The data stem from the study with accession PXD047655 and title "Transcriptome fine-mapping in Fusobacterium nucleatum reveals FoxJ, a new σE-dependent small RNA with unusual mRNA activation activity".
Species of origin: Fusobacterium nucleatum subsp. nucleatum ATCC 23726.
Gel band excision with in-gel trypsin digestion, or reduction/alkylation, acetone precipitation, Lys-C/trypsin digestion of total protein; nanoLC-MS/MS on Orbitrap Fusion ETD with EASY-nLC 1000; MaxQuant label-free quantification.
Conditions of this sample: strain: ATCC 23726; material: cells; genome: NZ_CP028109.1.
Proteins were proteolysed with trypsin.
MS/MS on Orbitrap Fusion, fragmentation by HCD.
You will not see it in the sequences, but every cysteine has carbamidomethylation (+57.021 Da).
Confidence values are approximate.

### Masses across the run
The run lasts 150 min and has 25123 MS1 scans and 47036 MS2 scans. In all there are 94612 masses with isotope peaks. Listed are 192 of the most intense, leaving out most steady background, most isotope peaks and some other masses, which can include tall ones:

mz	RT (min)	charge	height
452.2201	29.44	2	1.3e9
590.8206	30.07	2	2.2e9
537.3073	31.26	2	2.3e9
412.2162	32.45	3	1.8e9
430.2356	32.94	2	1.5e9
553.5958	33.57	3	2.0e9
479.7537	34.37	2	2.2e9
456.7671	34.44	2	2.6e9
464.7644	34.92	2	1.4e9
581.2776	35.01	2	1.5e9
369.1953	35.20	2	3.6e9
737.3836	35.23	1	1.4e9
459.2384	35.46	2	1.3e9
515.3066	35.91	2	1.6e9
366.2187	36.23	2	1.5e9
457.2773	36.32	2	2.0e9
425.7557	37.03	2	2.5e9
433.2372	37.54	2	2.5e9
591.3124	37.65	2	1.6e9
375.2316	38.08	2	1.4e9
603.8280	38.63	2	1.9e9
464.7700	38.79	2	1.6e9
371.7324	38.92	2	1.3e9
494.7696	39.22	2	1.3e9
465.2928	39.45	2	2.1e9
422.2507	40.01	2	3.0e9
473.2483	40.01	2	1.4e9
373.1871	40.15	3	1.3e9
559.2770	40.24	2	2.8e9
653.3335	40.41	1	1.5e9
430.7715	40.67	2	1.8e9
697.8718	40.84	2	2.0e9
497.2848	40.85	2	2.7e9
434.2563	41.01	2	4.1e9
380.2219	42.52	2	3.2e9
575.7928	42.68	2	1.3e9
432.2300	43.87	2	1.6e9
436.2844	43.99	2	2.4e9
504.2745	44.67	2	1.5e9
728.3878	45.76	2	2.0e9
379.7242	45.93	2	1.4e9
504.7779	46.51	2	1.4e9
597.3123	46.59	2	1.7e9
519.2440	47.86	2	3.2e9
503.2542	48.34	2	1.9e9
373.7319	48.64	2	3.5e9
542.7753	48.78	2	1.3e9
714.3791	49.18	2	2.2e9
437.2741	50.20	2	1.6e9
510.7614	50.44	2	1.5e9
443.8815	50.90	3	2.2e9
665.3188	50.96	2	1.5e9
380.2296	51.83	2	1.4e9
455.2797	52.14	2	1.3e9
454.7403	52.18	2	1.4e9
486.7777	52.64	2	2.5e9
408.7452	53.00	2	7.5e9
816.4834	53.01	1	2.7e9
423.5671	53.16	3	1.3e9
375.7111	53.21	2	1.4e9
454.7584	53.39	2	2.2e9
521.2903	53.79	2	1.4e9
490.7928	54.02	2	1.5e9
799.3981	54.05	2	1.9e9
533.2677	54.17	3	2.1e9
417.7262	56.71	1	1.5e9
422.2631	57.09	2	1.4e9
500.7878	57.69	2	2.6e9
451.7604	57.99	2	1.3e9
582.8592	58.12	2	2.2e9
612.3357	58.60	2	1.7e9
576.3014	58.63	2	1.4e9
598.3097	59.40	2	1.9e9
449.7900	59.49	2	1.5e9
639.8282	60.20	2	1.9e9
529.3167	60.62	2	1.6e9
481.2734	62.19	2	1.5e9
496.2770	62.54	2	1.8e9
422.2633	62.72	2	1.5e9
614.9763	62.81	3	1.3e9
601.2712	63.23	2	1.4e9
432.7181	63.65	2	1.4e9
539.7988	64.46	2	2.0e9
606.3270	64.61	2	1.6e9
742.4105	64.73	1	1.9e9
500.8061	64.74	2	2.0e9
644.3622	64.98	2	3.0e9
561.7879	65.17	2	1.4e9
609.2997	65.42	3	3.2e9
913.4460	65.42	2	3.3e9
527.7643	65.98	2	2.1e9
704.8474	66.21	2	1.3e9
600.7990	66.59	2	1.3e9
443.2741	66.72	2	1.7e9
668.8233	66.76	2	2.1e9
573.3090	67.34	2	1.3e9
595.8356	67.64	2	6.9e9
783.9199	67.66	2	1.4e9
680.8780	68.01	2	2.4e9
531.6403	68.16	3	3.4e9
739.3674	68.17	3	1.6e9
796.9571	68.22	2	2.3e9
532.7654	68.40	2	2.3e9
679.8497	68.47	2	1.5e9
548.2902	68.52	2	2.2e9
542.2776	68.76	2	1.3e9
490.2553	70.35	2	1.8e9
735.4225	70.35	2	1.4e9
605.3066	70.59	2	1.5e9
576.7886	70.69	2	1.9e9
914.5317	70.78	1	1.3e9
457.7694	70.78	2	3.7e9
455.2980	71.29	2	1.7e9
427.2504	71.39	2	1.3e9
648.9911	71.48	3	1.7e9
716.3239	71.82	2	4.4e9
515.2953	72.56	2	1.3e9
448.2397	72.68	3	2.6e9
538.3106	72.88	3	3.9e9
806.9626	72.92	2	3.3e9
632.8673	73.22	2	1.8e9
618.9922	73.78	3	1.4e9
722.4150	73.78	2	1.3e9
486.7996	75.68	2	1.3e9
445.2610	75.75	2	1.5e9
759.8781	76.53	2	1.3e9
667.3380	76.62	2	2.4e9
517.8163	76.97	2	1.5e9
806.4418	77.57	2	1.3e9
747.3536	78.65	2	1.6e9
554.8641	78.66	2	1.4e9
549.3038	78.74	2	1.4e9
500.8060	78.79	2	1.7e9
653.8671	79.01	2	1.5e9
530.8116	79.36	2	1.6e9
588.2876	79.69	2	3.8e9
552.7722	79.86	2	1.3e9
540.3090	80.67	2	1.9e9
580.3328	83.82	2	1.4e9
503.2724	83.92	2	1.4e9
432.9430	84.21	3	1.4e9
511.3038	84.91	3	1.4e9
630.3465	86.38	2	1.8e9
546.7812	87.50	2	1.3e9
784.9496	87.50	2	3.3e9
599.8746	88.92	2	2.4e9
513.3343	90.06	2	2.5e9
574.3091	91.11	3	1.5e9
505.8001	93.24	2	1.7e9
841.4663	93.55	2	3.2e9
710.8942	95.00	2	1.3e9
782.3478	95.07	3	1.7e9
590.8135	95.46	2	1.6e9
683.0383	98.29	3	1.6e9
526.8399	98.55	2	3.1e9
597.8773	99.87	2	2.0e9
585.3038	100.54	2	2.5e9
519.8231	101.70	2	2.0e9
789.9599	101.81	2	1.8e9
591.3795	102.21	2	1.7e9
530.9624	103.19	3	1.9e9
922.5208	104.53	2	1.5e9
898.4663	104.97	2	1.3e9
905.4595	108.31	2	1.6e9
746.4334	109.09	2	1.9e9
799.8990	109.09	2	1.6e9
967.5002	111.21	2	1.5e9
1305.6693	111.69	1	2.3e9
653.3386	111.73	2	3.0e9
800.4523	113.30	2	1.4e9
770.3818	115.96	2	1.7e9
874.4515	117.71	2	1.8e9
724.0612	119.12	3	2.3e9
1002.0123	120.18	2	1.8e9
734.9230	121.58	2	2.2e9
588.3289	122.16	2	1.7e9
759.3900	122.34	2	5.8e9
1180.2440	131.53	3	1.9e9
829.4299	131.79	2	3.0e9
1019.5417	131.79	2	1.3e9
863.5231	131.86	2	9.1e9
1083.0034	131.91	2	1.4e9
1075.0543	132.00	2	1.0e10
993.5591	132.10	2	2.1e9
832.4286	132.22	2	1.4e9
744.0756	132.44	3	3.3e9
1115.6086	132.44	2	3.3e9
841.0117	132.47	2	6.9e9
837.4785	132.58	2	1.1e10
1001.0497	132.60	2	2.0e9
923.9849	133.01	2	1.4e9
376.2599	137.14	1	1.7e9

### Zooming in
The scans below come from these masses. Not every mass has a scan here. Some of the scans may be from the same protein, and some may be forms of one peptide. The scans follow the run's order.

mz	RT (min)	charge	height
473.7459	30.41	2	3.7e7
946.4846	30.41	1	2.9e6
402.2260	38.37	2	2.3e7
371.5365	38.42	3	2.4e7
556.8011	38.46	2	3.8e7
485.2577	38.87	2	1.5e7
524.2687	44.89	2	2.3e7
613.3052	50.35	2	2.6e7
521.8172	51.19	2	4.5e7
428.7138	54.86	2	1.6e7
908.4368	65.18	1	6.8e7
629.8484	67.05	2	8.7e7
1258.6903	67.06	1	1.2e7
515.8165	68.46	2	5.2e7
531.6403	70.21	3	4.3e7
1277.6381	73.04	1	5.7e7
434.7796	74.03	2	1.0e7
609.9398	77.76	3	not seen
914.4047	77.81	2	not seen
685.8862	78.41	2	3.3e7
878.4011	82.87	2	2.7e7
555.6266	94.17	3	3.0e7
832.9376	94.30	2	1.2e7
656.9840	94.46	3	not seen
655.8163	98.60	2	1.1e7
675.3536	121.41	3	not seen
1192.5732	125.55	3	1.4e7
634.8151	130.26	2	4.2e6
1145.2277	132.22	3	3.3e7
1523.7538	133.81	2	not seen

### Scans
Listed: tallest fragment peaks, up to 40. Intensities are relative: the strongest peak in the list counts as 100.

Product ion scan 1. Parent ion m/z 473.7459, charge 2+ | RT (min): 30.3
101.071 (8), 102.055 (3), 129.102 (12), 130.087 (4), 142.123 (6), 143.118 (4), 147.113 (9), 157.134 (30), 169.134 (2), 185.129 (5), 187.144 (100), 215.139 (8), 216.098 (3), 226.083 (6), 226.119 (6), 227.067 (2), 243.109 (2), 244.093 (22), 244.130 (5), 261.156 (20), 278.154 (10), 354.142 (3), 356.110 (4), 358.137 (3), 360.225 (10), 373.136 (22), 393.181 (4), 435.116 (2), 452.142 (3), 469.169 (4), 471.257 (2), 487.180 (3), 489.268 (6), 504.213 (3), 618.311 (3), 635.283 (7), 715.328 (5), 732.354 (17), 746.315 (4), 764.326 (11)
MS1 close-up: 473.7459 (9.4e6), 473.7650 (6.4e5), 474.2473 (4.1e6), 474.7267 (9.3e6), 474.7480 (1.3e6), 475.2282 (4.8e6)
Candidates:
* TINEEVNK, 99%
From: Spermidine/putrescine import ATP-binding protein PotA (potA, Q8RI39)
Assignments:
101.071 8 unknown
102.055 3 immonium E
129.102 12 y1-H2O
130.087 4 y1-NH3
142.123 6 unknown
143.118 4 unknown
147.113 9 y1
157.134 30 unknown
169.134 2 unknown
185.129 5 unknown
187.144 100 a2
215.139 8 b2
216.098 3 int NE-CO
226.083 6 int NE-H2O
226.119 6 unknown
227.067 2 unknown
243.109 2 unknown
244.093 22 int NE
244.130 5 y2-NH3
261.156 20 y2
278.154 10 unknown
354.142 3 unknown
356.110 4 unknown
358.137 3 unknown
360.225 10 y3
373.136 22 int NEE
393.181 4 unknown
435.116 2 unknown
452.142 3 unknown
469.169 4 unknown
471.257 2 y4-H2O
487.180 3 unknown
489.268 6 y4
504.213 3 unknown
618.311 3 y5
635.283 7 unknown
715.328 5 y6-NH3
732.354 17 y6
746.315 4 unknown
764.326 11 unknown

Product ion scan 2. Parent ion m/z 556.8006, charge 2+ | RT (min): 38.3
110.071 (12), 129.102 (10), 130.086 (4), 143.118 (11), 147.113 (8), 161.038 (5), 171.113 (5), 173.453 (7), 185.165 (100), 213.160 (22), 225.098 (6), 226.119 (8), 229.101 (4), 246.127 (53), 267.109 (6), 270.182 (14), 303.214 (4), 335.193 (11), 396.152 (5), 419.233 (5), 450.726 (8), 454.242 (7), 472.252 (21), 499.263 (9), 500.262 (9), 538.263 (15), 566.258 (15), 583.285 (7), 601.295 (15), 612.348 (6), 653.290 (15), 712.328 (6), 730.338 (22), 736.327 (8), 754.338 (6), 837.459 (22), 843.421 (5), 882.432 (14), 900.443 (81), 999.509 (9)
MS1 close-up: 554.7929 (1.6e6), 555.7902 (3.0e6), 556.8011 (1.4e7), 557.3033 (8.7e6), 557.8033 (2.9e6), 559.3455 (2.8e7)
Candidates:
* LVGLEEHSTK, 99%
From: Spermidine/putrescine import ATP-binding protein PotA (potA, Q8RI39)
Assignments:
110.071 12 immonium H
129.102 10 y1-H2O
130.086 4 y1-NH3
143.118 11 int GL-CO
147.113 8 y1
161.038 5 unknown
171.113 5 int GL
173.453 7 unknown
185.165 100 a2
213.160 22 b2
225.098 6 int HS
226.119 8 unknown
229.101 4 unknown
246.127 53 unknown
267.109 6 int EH
270.182 14 b3
303.214 4 unknown
335.193 11 y3
396.152 5 int EEH
419.233 5 unknown
450.726 8 y8++
454.242 7 y4-H2O
472.252 21 y4
499.263 9 unknown
500.262 9 y9++
538.263 15 unknown
566.258 15 unknown
583.285 7 y5-H2O
601.295 15 y5
612.348 6 unknown
653.290 15 unknown
712.328 6 y6-H2O
730.338 22 y6
736.327 8 unknown
754.338 6 unknown
837.459 22 unknown
843.421 5 y7
882.432 14 y8-H2O
900.443 81 y8
999.509 9 y9

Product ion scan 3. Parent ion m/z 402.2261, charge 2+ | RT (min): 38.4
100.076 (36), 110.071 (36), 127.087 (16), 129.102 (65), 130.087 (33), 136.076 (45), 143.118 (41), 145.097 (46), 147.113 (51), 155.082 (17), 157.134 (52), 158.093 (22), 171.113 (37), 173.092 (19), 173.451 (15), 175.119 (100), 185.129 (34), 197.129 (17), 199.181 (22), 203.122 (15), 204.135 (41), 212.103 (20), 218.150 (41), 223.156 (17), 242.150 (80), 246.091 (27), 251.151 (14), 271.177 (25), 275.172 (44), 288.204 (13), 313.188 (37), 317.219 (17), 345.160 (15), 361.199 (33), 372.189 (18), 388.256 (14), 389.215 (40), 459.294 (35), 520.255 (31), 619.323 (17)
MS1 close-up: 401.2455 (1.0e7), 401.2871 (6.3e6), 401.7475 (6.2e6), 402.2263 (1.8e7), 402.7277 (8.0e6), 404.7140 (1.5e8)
Candidates:
* IAVMNAGK, 99%
From: Spermidine/putrescine import ATP-binding protein PotA (potA, Q8RI39)
Assignments:
100.076 36 unknown
110.071 36 unknown
127.087 16 unknown
129.102 65 y1-H2O
130.087 33 y1-NH3
136.076 45 unknown
143.118 41 unknown
145.097 46 unknown
147.113 51 y1
155.082 17 unknown
157.134 52 a2
158.093 22 unknown
171.113 37 unknown
173.092 19 unknown
173.451 15 unknown
175.119 100 unknown
185.129 34 b2
197.129 17 unknown
199.181 22 unknown
203.122 15 unknown
204.135 41 y2
212.103 20 unknown
218.150 41 unknown
223.156 17 unknown
242.150 80 unknown
246.091 27 unknown
251.151 14 unknown
271.177 25 unknown
275.172 44 y3
288.204 13 unknown
313.188 37 unknown
317.219 17 unknown
345.160 15 int VMN
361.199 33 unknown
372.189 18 y4-NH3
388.256 14 unknown
389.215 40 y4
459.294 35 unknown
520.255 31 y5
619.323 17 y6

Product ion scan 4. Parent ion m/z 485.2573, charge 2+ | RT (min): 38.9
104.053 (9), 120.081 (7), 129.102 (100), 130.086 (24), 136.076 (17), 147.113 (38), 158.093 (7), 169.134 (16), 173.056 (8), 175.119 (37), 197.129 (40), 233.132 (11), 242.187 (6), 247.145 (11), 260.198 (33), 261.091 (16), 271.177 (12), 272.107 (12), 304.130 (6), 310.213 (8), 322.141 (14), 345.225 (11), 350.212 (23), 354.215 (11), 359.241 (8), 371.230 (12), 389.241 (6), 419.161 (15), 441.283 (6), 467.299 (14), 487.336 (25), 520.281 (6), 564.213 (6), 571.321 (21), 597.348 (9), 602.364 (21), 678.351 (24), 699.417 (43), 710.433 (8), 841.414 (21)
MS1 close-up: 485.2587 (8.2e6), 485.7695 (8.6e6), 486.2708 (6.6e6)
Candidates:
* KYGTMELK, 99%
From: Glutathione hydrolase proenzyme (ggt, D5REB7)
Assignments:
104.053 9 immonium M
120.081 7 unknown
129.102 100 y1-H2O
130.086 24 y1-NH3
136.076 17 immonium Y
147.113 38 y1
158.093 7 unknown
169.134 16 unknown
173.056 8 unknown
175.119 37 unknown
197.129 40 unknown
233.132 11 unknown
242.187 6 y2-H2O
247.145 11 unknown
260.198 33 y2
261.091 16 unknown
271.177 12 unknown
272.107 12 unknown
304.130 6 int YGT-H2O
310.213 8 unknown
322.141 14 int YGT
345.225 11 unknown
350.212 23 unknown
354.215 11 unknown
359.241 8 unknown
371.230 12 y3-H2O
389.241 6 y3
419.161 15 int GTME
441.283 6 unknown
467.299 14 unknown
487.336 25 unknown
520.281 6 y4
564.213 6 unknown
571.321 21 unknown
597.348 9 unknown
602.364 21 unknown
678.351 24 y6
699.417 43 unknown
710.433 8 unknown
841.414 21 y7

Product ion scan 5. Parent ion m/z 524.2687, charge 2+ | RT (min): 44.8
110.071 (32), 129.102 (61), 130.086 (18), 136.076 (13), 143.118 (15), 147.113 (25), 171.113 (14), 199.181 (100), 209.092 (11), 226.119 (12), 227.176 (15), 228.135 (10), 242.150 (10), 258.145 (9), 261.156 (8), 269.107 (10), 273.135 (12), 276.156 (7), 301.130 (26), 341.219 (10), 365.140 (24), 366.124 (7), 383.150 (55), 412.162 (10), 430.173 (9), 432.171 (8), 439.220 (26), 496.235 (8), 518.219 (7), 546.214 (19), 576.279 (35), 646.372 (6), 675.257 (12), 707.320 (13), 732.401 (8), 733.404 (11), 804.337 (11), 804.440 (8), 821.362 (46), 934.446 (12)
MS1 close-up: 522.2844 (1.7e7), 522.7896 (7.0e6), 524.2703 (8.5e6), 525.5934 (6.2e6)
Candidates:
* LINMHYEK, 99%
From: Uncharacterized protein (HMPREF0397_1492, D5RE57)
Assignments:
110.071 32 immonium H
129.102 61 y1-H2O
130.086 18 y1-NH3
136.076 13 immonium Y
143.118 15 unknown
147.113 25 y1
171.113 14 unknown
199.181 100 a2
209.092 11 unknown
226.119 12 unknown
227.176 15 b2
228.135 10 int IN
242.150 10 unknown
258.145 9 y2-H2O
261.156 8 unknown
269.107 10 int MH
273.135 12 int HY-CO
276.156 7 y2
301.130 26 int HY
341.219 10 b3
365.140 24 unknown
366.124 7 unknown
383.150 55 int NMH
412.162 10 int HYE-H2O
430.173 9 int HYE
432.171 8 int MHY
439.220 26 y3
496.235 8 int INMH
518.219 7 unknown
546.214 19 int NMHY
576.279 35 y4
646.372 6 unknown
675.257 12 unknown
707.320 13 y5
732.401 8 unknown
733.404 11 unknown
804.337 11 y6-NH3
804.440 8 unknown
821.362 46 y6
934.446 12 y7

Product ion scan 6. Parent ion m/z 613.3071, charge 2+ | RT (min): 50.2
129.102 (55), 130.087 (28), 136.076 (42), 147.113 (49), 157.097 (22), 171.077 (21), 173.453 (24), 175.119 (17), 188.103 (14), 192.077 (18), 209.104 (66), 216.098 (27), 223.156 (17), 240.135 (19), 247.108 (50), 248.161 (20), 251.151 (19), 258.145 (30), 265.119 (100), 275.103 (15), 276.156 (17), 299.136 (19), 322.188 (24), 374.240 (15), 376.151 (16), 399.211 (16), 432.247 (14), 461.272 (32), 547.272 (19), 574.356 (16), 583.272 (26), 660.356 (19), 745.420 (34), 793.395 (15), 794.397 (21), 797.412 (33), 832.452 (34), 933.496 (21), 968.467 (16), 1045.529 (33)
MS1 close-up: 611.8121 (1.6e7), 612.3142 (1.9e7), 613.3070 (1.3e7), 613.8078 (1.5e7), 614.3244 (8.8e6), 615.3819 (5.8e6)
Candidates:
* EYTSGNLSNIK, 99%
From: Glutathione hydrolase proenzyme (ggt, D5REB7)
Assignments:
129.102 55 y1-H2O
130.087 28 y1-NH3
136.076 42 immonium Y
147.113 49 y1
157.097 22 unknown
171.077 21 unknown
173.453 24 unknown
175.119 17 unknown
188.103 14 unknown
192.077 18 unknown
209.104 66 unknown
216.098 27 unknown
223.156 17 unknown
240.135 19 unknown
247.108 50 unknown
248.161 20 unknown
251.151 19 unknown
258.145 30 unknown
265.119 100 a2
275.103 15 b2-H2O
276.156 17 unknown
299.136 19 unknown
322.188 24 unknown
374.240 15 y3
376.151 16 b3-H2O
399.211 16 unknown
432.247 14 unknown
461.272 32 y4
547.272 19 unknown
574.356 16 y5
583.272 26 unknown
660.356 19 unknown
745.420 34 y7
793.395 15 unknown
794.397 21 unknown
797.412 33 unknown
832.452 34 y8
933.496 21 y9
968.467 16 unknown
1045.529 33 unknown

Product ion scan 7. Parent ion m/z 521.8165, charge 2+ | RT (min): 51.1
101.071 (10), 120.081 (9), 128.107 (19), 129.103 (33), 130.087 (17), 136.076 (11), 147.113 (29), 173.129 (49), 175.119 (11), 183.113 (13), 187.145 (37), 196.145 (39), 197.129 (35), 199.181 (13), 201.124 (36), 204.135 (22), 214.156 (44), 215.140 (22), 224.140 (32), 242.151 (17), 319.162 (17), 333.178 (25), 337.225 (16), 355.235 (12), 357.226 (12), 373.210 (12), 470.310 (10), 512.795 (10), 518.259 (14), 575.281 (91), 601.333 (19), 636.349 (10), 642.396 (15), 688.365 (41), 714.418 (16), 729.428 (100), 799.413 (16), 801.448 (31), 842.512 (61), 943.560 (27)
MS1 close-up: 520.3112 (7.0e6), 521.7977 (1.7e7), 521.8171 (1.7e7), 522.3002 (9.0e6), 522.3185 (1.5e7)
Candidates:
* VTISLRPEK, 99%
From: Spermidine/putrescine import ATP-binding protein PotA (potA, Q8RI39)
Assignments:
101.071 10 unknown
120.081 9 unknown
128.107 19 unknown
129.103 33 y1-H2O
130.087 17 y1-NH3
136.076 11 unknown
147.113 29 y1
173.129 49 a2
175.119 11 unknown
183.113 13 b2-H2O
187.145 37 unknown
196.145 39 unknown
197.129 35 unknown
199.181 13 unknown
201.124 36 b2
204.135 22 unknown
214.156 44 unknown
215.140 22 unknown
224.140 32 unknown
242.151 17 unknown
319.162 17 unknown
333.178 25 unknown
337.225 16 unknown
355.235 12 unknown
357.226 12 int SLR
373.210 12 y3
470.310 10 int ISLR
512.795 10 unknown
518.259 14 unknown
575.281 91 unknown
601.333 19 unknown
636.349 10 unknown
642.396 15 y5
688.365 41 unknown
714.418 16 unknown
729.428 100 y6
799.413 16 unknown
801.448 31 unknown
842.512 61 y7
943.560 27 y8
Likely interfering peptide: QLLIGGQGEK (2+), giving 242.151 is b2, 333.178 is y3, 355.235 is b3, 518.259 is y5, 575.281 is y6, 688.365 is y7, 801.448 is y8

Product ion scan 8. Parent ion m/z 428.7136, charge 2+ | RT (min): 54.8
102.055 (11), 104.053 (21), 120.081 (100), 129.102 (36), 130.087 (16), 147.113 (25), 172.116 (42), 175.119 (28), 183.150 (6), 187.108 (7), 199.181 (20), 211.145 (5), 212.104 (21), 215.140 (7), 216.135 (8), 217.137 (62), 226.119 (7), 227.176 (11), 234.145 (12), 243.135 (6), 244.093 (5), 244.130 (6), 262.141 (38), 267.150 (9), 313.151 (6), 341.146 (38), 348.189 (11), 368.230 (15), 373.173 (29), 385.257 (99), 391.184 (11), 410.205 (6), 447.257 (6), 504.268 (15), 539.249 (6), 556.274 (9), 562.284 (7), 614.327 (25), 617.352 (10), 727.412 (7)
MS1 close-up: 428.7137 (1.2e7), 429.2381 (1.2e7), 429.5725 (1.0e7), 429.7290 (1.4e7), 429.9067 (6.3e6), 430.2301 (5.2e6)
Candidates:
* FFDVNSK, 99%
From: Uncharacterized protein (HMPREF0397_1492, D5RE57)
Assignments:
102.055 11 unknown
104.053 21 unknown
120.081 100 immonium F
129.102 36 y1-H2O
130.087 16 y1-NH3
147.113 25 y1
172.116 42 unknown
175.119 28 unknown
183.150 6 unknown
187.108 7 unknown
199.181 20 unknown
211.145 5 unknown
212.104 21 unknown
215.140 7 unknown
216.135 8 y2-H2O
217.137 62 unknown
226.119 7 unknown
227.176 11 unknown
234.145 12 y2
243.135 6 unknown
244.093 5 unknown
244.130 6 unknown
262.141 38 unknown
267.150 9 a2
313.151 6 unknown
341.146 38 unknown
348.189 11 y3
368.230 15 unknown
373.173 29 unknown
385.257 99 unknown
391.184 11 unknown
410.205 6 unknown
447.257 6 y4
504.268 15 unknown
539.249 6 unknown
556.274 9 unknown
562.284 7 y5
614.327 25 unknown
617.352 10 unknown
727.412 7 unknown
Likely interfering peptide: KSPNEILLEDK (3+), giving 262.141 is y2, 391.184 is y3, 504.268 is y4, 556.274 is b5, 617.352 is y5

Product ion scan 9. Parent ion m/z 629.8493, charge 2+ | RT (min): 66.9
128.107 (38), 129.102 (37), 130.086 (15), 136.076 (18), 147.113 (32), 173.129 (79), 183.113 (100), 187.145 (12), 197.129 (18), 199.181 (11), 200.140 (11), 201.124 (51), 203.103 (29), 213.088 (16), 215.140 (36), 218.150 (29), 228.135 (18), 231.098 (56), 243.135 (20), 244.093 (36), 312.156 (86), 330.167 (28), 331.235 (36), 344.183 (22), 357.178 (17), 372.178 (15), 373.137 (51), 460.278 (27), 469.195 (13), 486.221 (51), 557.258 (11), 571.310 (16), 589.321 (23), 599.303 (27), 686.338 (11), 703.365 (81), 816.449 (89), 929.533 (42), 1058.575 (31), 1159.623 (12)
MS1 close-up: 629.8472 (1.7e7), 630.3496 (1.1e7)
Candidates:
* VTEIINEELAK, 99%
From: Spermidine/putrescine import ATP-binding protein PotA (potA, Q8RI39)
Assignments:
128.107 38 unknown
129.102 37 y1-H2O
130.086 15 y1-NH3
136.076 18 unknown
147.113 32 y1
173.129 79 a2
183.113 100 b2-H2O
187.145 12 unknown
197.129 18 unknown
199.181 11 unknown
200.140 11 y2-H2O
201.124 51 b2
203.103 29 int TE-CO
213.088 16 int TE-H2O
215.140 36 int EI-CO
218.150 29 y2
228.135 18 int IN
231.098 56 int TE
243.135 20 int EI
244.093 36 int NE
312.156 86 b3-H2O
330.167 28 b3
331.235 36 y3
344.183 22 int TEI
357.178 17 int INE
372.178 15 int EEL
373.137 51 int NEE
460.278 27 y4
469.195 13 unknown
486.221 51 int INEE
557.258 11 unknown
571.310 16 y5-H2O
589.321 23 y5
599.303 27 unknown
686.338 11 y6-NH3
703.365 81 y6
816.449 89 y7
929.533 42 y8
1058.575 31 y9
1159.623 12 y10

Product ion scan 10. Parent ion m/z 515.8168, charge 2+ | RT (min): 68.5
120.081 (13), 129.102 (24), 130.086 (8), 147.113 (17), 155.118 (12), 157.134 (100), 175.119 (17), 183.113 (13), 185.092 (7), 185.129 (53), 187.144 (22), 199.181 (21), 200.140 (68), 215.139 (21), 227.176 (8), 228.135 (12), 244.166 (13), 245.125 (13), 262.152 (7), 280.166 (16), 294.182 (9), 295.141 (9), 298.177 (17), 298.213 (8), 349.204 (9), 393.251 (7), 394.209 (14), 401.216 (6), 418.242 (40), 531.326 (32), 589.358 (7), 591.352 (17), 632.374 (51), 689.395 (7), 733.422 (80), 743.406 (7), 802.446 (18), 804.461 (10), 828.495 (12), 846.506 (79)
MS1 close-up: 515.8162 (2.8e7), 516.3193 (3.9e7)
Candidates:
* AILTTIGVSR, 99%
From: Uncharacterized protein (HMPREF0397_1492, D5RE57)
Assignments:
120.081 13 unknown
129.102 24 unknown
130.086 8 unknown
147.113 17 unknown
155.118 12 unknown
157.134 100 a2
175.119 17 y1
183.113 13 unknown
185.092 7 unknown
185.129 53 b2
187.144 22 int LT-CO
199.181 21 int IL-CO
200.140 68 unknown
215.139 21 int LT
227.176 8 int IL
228.135 12 unknown
244.166 13 unknown
245.125 13 y2-NH3
262.152 7 y2
280.166 16 unknown
294.182 9 unknown
295.141 9 unknown
298.177 17 unknown
298.213 8 b3
349.204 9 unknown
393.251 7 unknown
394.209 14 unknown
401.216 6 y4-NH3
418.242 40 y4
531.326 32 y5
589.358 7 unknown
591.352 17 unknown
632.374 51 y6
689.395 7 unknown
733.422 80 y7
743.406 7 unknown
802.446 18 unknown
804.461 10 unknown
828.495 12 y8-H2O
846.506 79 y8

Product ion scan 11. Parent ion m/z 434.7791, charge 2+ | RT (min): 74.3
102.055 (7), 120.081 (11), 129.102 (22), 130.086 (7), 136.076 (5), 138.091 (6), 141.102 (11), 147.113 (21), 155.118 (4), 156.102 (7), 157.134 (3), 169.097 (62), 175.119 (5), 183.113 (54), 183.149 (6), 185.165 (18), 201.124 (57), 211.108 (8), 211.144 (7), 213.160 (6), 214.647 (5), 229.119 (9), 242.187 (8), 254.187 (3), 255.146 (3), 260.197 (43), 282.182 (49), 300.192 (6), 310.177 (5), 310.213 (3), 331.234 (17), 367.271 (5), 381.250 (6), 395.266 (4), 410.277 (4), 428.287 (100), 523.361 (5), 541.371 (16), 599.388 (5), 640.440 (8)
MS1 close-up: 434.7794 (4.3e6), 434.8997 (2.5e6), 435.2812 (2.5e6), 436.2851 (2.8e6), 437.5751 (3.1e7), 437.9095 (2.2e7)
Candidates:
* EVVLPALK, 99%
From: Glutathione hydrolase proenzyme (ggt, D5REB7)
Assignments:
102.055 7 a1
120.081 11 unknown
129.102 22 y1-H2O
130.086 7 y1-NH3
136.076 5 unknown
138.091 6 unknown
141.102 11 int PA-CO
147.113 21 y1
155.118 4 unknown
156.102 7 unknown
157.134 3 unknown
169.097 62 int PA
175.119 5 unknown
183.113 54 unknown
183.149 6 int LP-CO
185.165 18 int VL-CO
201.124 57 a2
211.108 8 b2-H2O
211.144 7 int LP
213.160 6 int VL
214.647 5 y4++
229.119 9 b2
242.187 8 y2-H2O
254.187 3 unknown
255.146 3 unknown
260.197 43 y2
282.182 49 int LPA
300.192 6 a3
310.177 5 b3-H2O
310.213 3 int VLP
331.234 17 y3
367.271 5 unknown
381.250 6 int VLPA
395.266 4 int LPAL
410.277 4 y4-H2O
428.287 100 y4
523.361 5 unknown
541.371 16 y5
599.388 5 unknown
640.440 8 y6

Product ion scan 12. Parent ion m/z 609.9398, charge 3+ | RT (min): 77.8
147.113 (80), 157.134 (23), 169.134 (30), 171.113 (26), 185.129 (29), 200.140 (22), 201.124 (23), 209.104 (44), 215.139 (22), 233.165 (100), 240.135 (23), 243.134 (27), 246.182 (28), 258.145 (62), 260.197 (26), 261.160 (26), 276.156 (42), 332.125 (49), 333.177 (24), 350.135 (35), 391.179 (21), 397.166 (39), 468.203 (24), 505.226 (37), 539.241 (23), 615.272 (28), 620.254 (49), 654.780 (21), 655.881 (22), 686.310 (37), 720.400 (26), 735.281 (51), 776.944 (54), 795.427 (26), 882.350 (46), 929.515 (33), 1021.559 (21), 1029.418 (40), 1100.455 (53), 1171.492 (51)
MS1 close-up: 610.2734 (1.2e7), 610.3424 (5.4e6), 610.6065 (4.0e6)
Candidates:
* IFMQHAAFFDDNDEK, 99%
From: Spermidine/putrescine import ATP-binding protein PotA (potA, Q8RI39)
Assignments:
147.113 80 y1
157.134 23 unknown
169.134 30 unknown
171.113 26 unknown
185.129 29 unknown
200.140 22 unknown
201.124 23 unknown
209.104 44 int HA
215.139 22 unknown
233.165 100 a2
240.135 23 unknown
243.134 27 unknown
246.182 28 unknown
258.145 62 y2-H2O
260.197 26 unknown
261.160 26 b2
276.156 42 y2
332.125 49 unknown
333.177 24 unknown
350.135 35 unknown
391.179 21 y3
397.166 39 int MQH
468.203 24 int MQHA
505.226 37 y4
539.241 23 unknown
615.272 28 unknown
620.254 49 y5
654.780 21 y11++
655.881 22 unknown
686.310 37 unknown
720.400 26 unknown
735.281 51 y6
776.944 54 unknown
795.427 26 unknown
882.350 46 y7
929.515 33 unknown
1021.559 21 unknown
1029.418 40 y8
1100.455 53 y9
1171.492 51 y10

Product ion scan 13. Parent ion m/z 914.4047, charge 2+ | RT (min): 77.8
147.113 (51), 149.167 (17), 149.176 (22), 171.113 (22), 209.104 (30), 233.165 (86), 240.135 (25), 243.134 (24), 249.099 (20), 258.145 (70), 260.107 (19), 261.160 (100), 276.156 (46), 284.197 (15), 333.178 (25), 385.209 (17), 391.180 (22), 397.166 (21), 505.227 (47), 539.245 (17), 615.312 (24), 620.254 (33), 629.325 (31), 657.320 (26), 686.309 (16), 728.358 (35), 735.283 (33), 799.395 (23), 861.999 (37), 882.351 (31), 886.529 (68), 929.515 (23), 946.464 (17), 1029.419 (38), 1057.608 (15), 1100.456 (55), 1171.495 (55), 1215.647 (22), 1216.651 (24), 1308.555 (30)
The same neutral mass as scan 12, in a different charge state and at about the same time. Shared peaks include that scan's y3, y4, y5, y6, y7, y8, y9 and y10.
Candidates:
* IFMQHAAFFDDNDEK, 99%
From: Spermidine/putrescine import ATP-binding protein PotA (potA, Q8RI39)
Assignments:
147.113 51 y1
149.167 17 unknown
149.176 22 unknown
171.113 22 unknown
209.104 30 int HA
233.165 86 a2
240.135 25 unknown
243.134 24 unknown
249.099 20 unknown
258.145 70 y2-H2O
260.107 19 int MQ
261.160 100 b2
276.156 46 y2
284.197 15 unknown
333.178 25 unknown
385.209 17 unknown
391.180 22 y3
397.166 21 int MQH
505.227 47 y4
539.245 17 unknown
615.312 24 unknown
620.254 33 y5
629.325 31 a5
657.320 26 b5
686.309 16 unknown
728.358 35 b6
735.283 33 y6
799.395 23 b7
861.999 37 unknown
882.351 31 y7
886.529 68 unknown
929.515 23 unknown
946.464 17 b8
1029.419 38 y8
1057.608 15 unknown
1100.456 55 y9
1171.495 55 y10
1215.647 22 unknown
1216.651 24 unknown
1308.555 30 y11

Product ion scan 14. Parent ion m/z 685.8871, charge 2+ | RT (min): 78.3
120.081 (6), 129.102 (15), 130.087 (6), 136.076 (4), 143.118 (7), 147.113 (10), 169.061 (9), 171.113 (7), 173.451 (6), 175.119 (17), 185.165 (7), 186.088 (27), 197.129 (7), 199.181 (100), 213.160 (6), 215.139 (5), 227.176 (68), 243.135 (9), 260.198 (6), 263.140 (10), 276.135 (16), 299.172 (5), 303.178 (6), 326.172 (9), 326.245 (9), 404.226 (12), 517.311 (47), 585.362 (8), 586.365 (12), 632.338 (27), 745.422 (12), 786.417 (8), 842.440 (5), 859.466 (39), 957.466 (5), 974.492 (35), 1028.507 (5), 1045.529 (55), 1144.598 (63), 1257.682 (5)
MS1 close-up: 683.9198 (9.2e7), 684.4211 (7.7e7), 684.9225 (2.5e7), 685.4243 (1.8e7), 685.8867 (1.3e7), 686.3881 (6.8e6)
Candidates:
* IIVADNLDLTQR, 99%
From: Uncharacterized protein (HMPREF0397_1492, D5RE57)
Assignments:
120.081 6 unknown
129.102 15 unknown
130.087 6 unknown
136.076 4 unknown
143.118 7 int VA-CO
147.113 10 unknown
169.061 9 unknown
171.113 7 int VA
173.451 6 unknown
175.119 17 y1
185.165 7 int IV-CO
186.088 27 unknown
197.129 7 int LT-H2O
199.181 100 a2
213.160 6 int IV
215.139 5 int LT
227.176 68 b2
243.135 9 unknown
260.198 6 unknown
263.140 10 unknown
276.135 16 unknown
299.172 5 unknown
303.178 6 y2
326.172 9 unknown
326.245 9 b3
404.226 12 y3
517.311 47 y4
585.362 8 unknown
586.365 12 unknown
632.338 27 y5
745.422 12 y6
786.417 8 unknown
842.440 5 y7-NH3
859.466 39 y7
957.466 5 y8-NH3
974.492 35 y8
1028.507 5 y9-NH3
1045.529 55 y9
1144.598 63 y10
1257.682 5 y11

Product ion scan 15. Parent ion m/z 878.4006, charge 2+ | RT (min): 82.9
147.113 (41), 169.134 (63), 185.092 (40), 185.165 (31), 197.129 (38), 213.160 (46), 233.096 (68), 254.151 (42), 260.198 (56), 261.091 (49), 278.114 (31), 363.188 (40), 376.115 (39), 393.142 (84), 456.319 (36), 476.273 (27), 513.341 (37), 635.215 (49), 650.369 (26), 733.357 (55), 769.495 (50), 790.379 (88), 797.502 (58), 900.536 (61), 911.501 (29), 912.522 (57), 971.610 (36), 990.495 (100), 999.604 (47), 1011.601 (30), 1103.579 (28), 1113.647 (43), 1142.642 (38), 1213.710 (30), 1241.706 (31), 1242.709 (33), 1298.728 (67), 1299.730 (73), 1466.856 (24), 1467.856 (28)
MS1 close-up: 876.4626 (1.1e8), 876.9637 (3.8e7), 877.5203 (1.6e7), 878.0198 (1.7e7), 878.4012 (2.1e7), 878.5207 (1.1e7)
Candidates:
* EMYNDIISGPCLTDK, 99%
From: Uncharacterized protein (HMPREF0397_1492, D5RE57)
Assignments:
147.113 41 y1
169.134 63 unknown
185.092 40 unknown
185.165 31 unknown
197.129 38 unknown
213.160 46 unknown
233.096 68 a2
254.151 42 unknown
260.198 56 unknown
261.091 49 b2
278.114 31 unknown
363.188 40 y3
376.115 39 unknown
393.142 84 int YND
456.319 36 unknown
476.273 27 y4
513.341 37 unknown
635.215 49 b5-H2O
650.369 26 unknown
733.357 55 y6
769.495 50 unknown
790.379 88 y7
797.502 58 unknown
900.536 61 unknown
911.501 29 unknown
912.522 57 unknown
971.610 36 unknown
990.495 100 y9
999.604 47 unknown
1011.601 30 unknown
1103.579 28 y10
1113.647 43 unknown
1142.642 38 unknown
1213.710 30 unknown
1241.706 31 unknown
1242.709 33 unknown
1298.728 67 unknown
1299.730 73 unknown
1466.856 24 unknown
1467.856 28 unknown

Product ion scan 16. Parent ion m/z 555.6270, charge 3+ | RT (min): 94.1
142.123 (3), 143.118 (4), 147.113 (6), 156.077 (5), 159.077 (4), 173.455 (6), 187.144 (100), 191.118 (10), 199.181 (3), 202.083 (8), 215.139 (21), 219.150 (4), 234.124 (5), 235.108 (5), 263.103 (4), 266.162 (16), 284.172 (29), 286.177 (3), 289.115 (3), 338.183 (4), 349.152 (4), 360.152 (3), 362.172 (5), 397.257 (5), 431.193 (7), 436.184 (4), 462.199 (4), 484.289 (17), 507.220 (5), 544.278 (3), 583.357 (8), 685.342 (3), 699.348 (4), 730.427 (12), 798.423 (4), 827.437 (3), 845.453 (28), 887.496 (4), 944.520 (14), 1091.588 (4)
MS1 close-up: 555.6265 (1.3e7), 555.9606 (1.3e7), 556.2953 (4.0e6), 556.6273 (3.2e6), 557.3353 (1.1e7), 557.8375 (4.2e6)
Candidates:
* TLASSNFVDFVSIHK, 99%
From: Uncharacterized protein (HMPREF0397_1492, D5RE57)
Assignments:
142.123 3 unknown
143.118 4 unknown
147.113 6 y1
156.077 5 unknown
159.077 4 int AS
173.455 6 unknown
187.144 100 a2
191.118 10 unknown
199.181 3 unknown
202.083 8 int SN
215.139 21 b2
219.150 4 unknown
234.124 5 unknown
235.108 5 int DF-CO
263.103 4 int DF
266.162 16 y2-H2O
284.172 29 y2
286.177 3 b3
289.115 3 int SSN
338.183 4 int SIH
349.152 4 int SNF
360.152 3 int ASSN
362.172 5 int FVD
397.257 5 y3
431.193 7 unknown
436.184 4 int SSNF
462.199 4 unknown
484.289 17 y4
507.220 5 unknown
544.278 3 unknown
583.357 8 y5
685.342 3 unknown
699.348 4 unknown
730.427 12 y6
798.423 4 unknown
827.437 3 y7-H2O
845.453 28 y7
887.496 4 unknown
944.520 14 y8
1091.588 4 y9

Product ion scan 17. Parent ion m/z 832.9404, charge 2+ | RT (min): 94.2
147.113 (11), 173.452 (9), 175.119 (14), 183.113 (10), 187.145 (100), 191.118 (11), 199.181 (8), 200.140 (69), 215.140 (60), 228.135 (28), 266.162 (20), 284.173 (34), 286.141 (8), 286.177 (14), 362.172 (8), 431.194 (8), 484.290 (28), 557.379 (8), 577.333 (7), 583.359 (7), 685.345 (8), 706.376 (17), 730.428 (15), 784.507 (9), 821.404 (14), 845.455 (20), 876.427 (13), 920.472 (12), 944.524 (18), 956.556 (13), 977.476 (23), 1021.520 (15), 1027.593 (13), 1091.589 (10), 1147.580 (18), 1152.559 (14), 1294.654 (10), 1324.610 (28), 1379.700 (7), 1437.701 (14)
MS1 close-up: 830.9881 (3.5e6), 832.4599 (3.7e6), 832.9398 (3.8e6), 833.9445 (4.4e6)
The same neutral mass as scan 16, in a different charge state and at about the same time. The peaks in common include that scan's y1, y2, y4, y5, y6, y7, y8 and y9.
Candidates:
* TLASSNFVDFVSIHK, 99%
From: Uncharacterized protein (HMPREF0397_1492, D5RE57)
Assignments:
147.113 11 y1
173.452 9 unknown
175.119 14 unknown
183.113 10 unknown
187.145 100 a2
191.118 11 unknown
199.181 8 unknown
200.140 69 unknown
215.140 60 b2
228.135 28 unknown
266.162 20 y2-H2O
284.173 34 y2
286.141 8 unknown
286.177 14 b3
362.172 8 int FVD
431.194 8 unknown
484.290 28 y4
557.379 8 unknown
577.333 7 unknown
583.359 7 y5
685.345 8 unknown
706.376 17 unknown
730.428 15 y6
784.507 9 unknown
821.404 14 unknown
845.455 20 y7
876.427 13 unknown
920.472 12 unknown
944.524 18 y8
956.556 13 unknown
977.476 23 unknown
1021.520 15 unknown
1027.593 13 unknown
1091.589 10 y9
1147.580 18 unknown
1152.559 14 unknown
1294.654 10 unknown
1324.610 28 unknown
1379.700 7 y12
1437.701 14 unknown
Likely interfering peptide: NIIGDMTVDETLTSR (2+), giving 175.119 is y1, 228.135 is b2, 577.333 is y5, 706.376 is y6, 821.404 is y7, 920.472 is y8, 1021.520 is y9, 1152.559 is y10, 1324.610 is y12, 1437.701 is y13

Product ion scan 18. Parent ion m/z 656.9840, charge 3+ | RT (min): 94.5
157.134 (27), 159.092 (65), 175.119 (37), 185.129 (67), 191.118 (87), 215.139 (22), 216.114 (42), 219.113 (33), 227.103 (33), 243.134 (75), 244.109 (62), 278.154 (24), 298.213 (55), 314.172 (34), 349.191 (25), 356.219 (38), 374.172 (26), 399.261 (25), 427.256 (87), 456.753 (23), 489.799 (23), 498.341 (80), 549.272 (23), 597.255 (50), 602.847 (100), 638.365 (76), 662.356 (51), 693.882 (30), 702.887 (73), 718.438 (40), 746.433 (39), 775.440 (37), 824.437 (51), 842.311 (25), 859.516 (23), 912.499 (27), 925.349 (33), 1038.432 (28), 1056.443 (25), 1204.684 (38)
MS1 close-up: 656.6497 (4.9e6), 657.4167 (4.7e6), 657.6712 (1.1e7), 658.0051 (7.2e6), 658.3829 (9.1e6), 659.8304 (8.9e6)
Candidates:
* DMGHNSAETIHILAEAMK via the M+1 peak, 90%
From: Glutathione hydrolase proenzyme (ggt, D5REB7)
Assignments:
157.134 27 unknown
159.092 65 unknown
175.119 37 unknown
185.129 67 unknown
191.118 87 unknown
215.139 22 unknown
216.114 42 unknown
219.113 33 unknown
227.103 33 unknown
243.134 75 unknown
244.109 62 unknown
278.154 24 y2
298.213 55 int ILA
314.172 34 int LAE
349.191 25 y3
356.219 38 unknown
374.172 26 unknown
399.261 25 unknown
427.256 87 int ILAE
456.753 23 y8++
489.799 23 unknown
498.341 80 unknown
549.272 23 y5
597.255 50 b11++
602.847 100 unknown
638.365 76 unknown
662.356 51 y6
693.882 30 unknown
702.887 73 unknown
718.438 40 unknown
746.433 39 unknown
775.440 37 y7
824.437 51 unknown
842.311 25 b8
859.516 23 unknown
912.499 27 y8
925.349 33 b9-H2O
1038.432 28 b10-H2O
1056.443 25 b10
1204.684 38 unknown

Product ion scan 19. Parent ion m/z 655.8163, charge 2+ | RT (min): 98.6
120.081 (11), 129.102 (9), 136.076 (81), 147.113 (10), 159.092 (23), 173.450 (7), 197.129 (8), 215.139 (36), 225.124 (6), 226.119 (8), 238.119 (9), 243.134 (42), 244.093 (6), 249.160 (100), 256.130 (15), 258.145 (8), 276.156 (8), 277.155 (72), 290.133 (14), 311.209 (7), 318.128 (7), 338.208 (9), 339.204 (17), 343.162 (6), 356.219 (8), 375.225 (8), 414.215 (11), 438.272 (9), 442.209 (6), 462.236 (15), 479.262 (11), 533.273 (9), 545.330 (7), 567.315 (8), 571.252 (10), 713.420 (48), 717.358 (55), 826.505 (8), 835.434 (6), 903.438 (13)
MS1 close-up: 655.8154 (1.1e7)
Candidates:
* IYMWPSAWEK, 99%
From: Glutathione hydrolase proenzyme (ggt, D5REB7)
Assignments:
120.081 11 unknown
129.102 9 y1-H2O
136.076 81 immonium Y
147.113 10 y1
159.092 23 immonium W
173.450 7 unknown
197.129 8 unknown
215.139 36 unknown
225.124 6 unknown
226.119 8 unknown
238.119 9 int PSA-H2O
243.134 42 unknown
244.093 6 unknown
249.160 100 a2
256.130 15 int PSA
258.145 8 y2-H2O
276.156 8 y2
277.155 72 b2
290.133 14 int MW-CO
311.209 7 unknown
318.128 7 int MW
338.208 9 unknown
339.204 17 unknown
343.162 6 unknown
356.219 8 unknown
375.225 8 unknown
414.215 11 unknown
438.272 9 unknown
442.209 6 int WPSA
462.236 15 y3
479.262 11 unknown
533.273 9 y4
545.330 7 unknown
567.315 8 unknown
571.252 10 int PSAWE
713.420 48 unknown
717.358 55 y6
826.505 8 unknown
835.434 6 unknown
903.438 13 y7

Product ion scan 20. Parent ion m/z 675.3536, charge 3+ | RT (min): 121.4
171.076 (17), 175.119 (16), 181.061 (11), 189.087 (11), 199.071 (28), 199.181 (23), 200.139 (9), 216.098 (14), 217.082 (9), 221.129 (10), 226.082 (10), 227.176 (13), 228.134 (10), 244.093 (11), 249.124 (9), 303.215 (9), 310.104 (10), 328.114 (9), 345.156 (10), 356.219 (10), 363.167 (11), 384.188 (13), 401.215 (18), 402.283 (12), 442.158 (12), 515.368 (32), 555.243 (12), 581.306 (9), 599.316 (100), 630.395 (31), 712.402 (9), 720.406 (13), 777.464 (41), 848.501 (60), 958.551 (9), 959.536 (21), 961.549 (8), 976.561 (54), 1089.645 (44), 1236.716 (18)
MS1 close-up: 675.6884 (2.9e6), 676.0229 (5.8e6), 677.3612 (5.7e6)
Candidates:
* ESENLNTFLQAFDIVRK, 99%
From: Helix-turn-helix domain-containing protein (HMPREF0397_1932, D5RFE7)
Assignments:
171.076 17 unknown
175.119 16 unknown
181.061 11 unknown
189.087 11 a2
199.071 28 b2-H2O
199.181 23 unknown
200.139 9 int NL-CO
216.098 14 int NT
217.082 9 b2
221.129 10 int TF-CO
226.082 10 int EN-H2O
227.176 13 unknown
228.134 10 int NL
244.093 11 int EN
249.124 9 int TF
303.215 9 y2
310.104 10 unknown
328.114 9 b3-H2O
345.156 10 int NTF-H2O
356.219 10 unknown
363.167 11 int NTF
384.188 13 unknown
401.215 18 unknown
402.283 12 y3
442.158 12 b4-H2O
515.368 32 y4
555.243 12 b5-H2O
581.306 9 unknown
599.316 100 unknown
630.395 31 y5
712.402 9 unknown
720.406 13 unknown
777.464 41 y6
848.501 60 y7
958.551 9 y8-H2O
959.536 21 y8-NH3
961.549 8 unknown
976.561 54 y8
1089.645 44 y9
1236.716 18 y10

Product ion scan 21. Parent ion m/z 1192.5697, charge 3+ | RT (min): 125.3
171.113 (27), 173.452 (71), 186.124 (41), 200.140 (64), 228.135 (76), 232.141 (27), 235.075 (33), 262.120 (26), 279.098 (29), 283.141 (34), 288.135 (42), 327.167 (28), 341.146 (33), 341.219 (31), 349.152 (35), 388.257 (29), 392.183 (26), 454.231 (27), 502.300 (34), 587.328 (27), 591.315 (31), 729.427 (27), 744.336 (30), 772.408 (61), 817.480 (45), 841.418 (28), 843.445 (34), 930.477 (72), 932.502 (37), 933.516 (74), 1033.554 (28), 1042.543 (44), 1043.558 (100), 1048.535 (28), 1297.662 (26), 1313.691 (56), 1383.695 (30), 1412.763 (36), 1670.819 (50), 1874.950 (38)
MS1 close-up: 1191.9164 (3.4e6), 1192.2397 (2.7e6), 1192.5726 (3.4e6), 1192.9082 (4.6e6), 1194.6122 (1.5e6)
Candidates: no reliable match

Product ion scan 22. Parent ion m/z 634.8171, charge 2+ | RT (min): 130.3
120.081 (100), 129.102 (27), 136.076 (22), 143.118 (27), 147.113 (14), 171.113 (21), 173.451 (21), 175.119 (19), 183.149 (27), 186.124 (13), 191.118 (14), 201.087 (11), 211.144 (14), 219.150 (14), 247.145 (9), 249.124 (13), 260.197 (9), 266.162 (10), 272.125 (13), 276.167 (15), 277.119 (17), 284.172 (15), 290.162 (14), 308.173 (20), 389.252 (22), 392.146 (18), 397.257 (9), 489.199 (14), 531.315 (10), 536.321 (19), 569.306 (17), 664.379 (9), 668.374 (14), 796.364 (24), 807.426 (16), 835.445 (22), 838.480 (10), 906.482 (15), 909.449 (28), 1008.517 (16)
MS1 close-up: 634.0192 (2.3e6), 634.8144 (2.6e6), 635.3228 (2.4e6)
Candidates: not identified
Part of the spectrum fits: GIHPEFDLVVFEDMAGNQFLTR (4+), giving 171.113 is b2, 175.119 is y1, 276.167 is y2, 308.173 is b3, 389.252 is y3, 536.321 is y4, 664.379 is y5, 796.364 is b7, 835.445 is y7, 906.482 is y8, 909.449 is b8, 1008.517 is b9

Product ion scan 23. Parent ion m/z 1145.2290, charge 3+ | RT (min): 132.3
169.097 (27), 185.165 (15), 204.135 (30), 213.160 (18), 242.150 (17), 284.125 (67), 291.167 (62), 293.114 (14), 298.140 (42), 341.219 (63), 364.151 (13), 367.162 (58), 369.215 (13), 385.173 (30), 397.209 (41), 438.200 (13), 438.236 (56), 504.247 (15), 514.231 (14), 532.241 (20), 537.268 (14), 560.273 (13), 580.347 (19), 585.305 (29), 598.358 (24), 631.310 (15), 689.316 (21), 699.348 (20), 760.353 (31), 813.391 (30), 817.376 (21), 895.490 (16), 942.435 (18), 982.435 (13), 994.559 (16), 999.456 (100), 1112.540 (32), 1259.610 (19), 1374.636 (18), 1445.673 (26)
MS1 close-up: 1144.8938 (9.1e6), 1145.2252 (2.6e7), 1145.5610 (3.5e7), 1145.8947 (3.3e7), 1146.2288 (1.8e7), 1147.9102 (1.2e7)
Candidates:
* VLQVGTPAEVYEAPADTFVADFLGENNFFSGK via the M+1 peak, 99%
From: Spermidine/putrescine import ATP-binding protein PotA (potA, Q8RI39)
Assignments:
169.097 27 int PA
185.165 15 a2
204.135 30 y2
213.160 18 b2
242.150 17 int LQ
284.125 67 int PAD
291.167 62 y3
293.114 14 int YE
298.140 42 int PAE
341.219 63 b3
364.151 13 int YEA
367.162 58 unknown
369.215 13 unknown
385.173 30 int PADT
397.209 41 int PAEV
438.200 13 unknown
438.236 56 y4
504.247 15 unknown
514.231 14 unknown
532.241 20 int PADTF
537.268 14 unknown
560.273 13 int PAEVY
580.347 19 b6-H2O
585.305 29 y5
598.358 24 b6
631.310 15 int PADTFV
689.316 21 int PAEVYE
699.348 20 y6
760.353 31 unknown
813.391 30 y7
817.376 21 unknown
895.490 16 b9
942.435 18 y8
982.435 13 y9-NH3
994.559 16 b10
999.456 100 y9
1112.540 32 y10
1259.610 19 y11
1374.636 18 y12
1445.673 26 y13

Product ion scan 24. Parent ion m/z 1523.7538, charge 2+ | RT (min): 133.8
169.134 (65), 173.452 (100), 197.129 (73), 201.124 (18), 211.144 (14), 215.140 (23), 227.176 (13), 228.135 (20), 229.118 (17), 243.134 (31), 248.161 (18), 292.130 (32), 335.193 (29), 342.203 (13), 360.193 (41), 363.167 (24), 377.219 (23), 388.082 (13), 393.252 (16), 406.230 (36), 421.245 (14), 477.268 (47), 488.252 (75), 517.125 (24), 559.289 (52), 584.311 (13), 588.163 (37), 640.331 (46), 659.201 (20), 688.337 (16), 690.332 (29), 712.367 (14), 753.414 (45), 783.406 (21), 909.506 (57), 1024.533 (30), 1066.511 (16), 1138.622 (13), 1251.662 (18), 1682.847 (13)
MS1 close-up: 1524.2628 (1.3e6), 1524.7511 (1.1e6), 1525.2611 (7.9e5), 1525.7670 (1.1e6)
Candidates:
* EIPVYQAMSTMLNSVMNIDGVLYAASTK, 90%
From: Glutathione hydrolase proenzyme (ggt, D5REB7)
Assignments:
169.134 65 unknown
173.452 100 unknown
197.129 73 unknown
201.124 18 unknown
211.144 14 unknown
215.140 23 a2
227.176 13 unknown
228.135 20 unknown
229.118 17 unknown
243.134 31 b2
248.161 18 y2
292.130 32 unknown
335.193 29 y3
342.203 13 unknown
360.193 41 int PVY
363.167 24 int YQA
377.219 23 unknown
388.082 13 unknown
393.252 16 unknown
406.230 36 y4
421.245 14 b4-H2O
477.268 47 y5
488.252 75 int PVYQ
517.125 24 unknown
559.289 52 int PVYQA
584.311 13 b5-H2O
588.163 37 unknown
640.331 46 y6
659.201 20 unknown
688.337 16 unknown
690.332 29 int PVYQAM
712.367 14 b6-H2O
753.414 45 y7
783.406 21 b7-H2O
909.506 57 y9
1024.533 30 y10
1066.511 16 unknown
1138.622 13 unknown
1251.662 18 y12
1682.847 13 y16

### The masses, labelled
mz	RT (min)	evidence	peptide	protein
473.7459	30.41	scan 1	TINEEVNK	potA
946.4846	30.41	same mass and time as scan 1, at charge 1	TINEEVNK	potA
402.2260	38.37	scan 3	IAVMNAGK	potA
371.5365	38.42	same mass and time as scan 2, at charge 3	LVGLEEHSTK	potA
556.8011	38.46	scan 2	LVGLEEHSTK	potA
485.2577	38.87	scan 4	KYGTMELK	ggt
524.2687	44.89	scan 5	LINMHYEK	Uncharacterized protein (D5RE57)
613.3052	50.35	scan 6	EYTSGNLSNIK	ggt
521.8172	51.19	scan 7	VTISLRPEK	potA
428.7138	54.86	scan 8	FFDVNSK	Uncharacterized protein (D5RE57)
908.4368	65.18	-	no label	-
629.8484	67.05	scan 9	VTEIINEELAK	potA
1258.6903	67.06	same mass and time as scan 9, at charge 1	VTEIINEELAK	potA
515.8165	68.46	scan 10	AILTTIGVSR	Uncharacterized protein (D5RE57)
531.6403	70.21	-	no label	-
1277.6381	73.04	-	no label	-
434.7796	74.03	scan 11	EVVLPALK	ggt
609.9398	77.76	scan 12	IFMQHAAFFDDNDEK	potA
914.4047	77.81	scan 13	IFMQHAAFFDDNDEK	potA
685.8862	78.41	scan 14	IIVADNLDLTQR	Uncharacterized protein (D5RE57)
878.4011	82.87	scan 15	EMYNDIISGPCLTDK	Uncharacterized protein (D5RE57)
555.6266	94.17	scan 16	TLASSNFVDFVSIHK	Uncharacterized protein (D5RE57)
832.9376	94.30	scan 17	TLASSNFVDFVSIHK	Uncharacterized protein (D5RE57)
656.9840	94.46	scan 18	DMGHNSAETIHILAEAMK via the M+1 peak	ggt
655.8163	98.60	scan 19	IYMWPSAWEK	ggt
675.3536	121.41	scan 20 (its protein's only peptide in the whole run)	ESENLNTFLQAFDIVRK	Helix-turn-helix domain-containing protein (D5RFE7) (rests on one peptide)
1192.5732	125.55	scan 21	no label	-
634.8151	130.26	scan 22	no label	-
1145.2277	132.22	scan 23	VLQVGTPAEVYEAPADTFVADFLGENNFFSGK via the M+1 peak	potA
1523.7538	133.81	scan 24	EIPVYQAMSTMLNSVMNIDGVLYAASTK	ggt

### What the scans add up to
- Scans 1, 2, 3, 7, 9, 12, 13 and 23: 7 peptides of Spermidine/putrescine import ATP-binding protein PotA (potA, Q8RI39). These scans cover residues 111-118, 122-131, 206-256, 279-287 and 335-349 of its 376 residues.
- Scans 4, 6, 11, 18, 19 and 24: 6 peptides of Glutathione hydrolase proenzyme (ggt, D5REB7). These scans cover residues 7-16, 135-150, 290-307, 349-359 and 520-547 of its 570 residues.
- Scans 5, 8, 10, 14, 15, 16 and 17: 6 peptides of Uncharacterized protein (HMPREF0397_1492, D5RE57). These scans cover residues 29-38, 47-68, 75-89 and 93-112 of its 161 residues.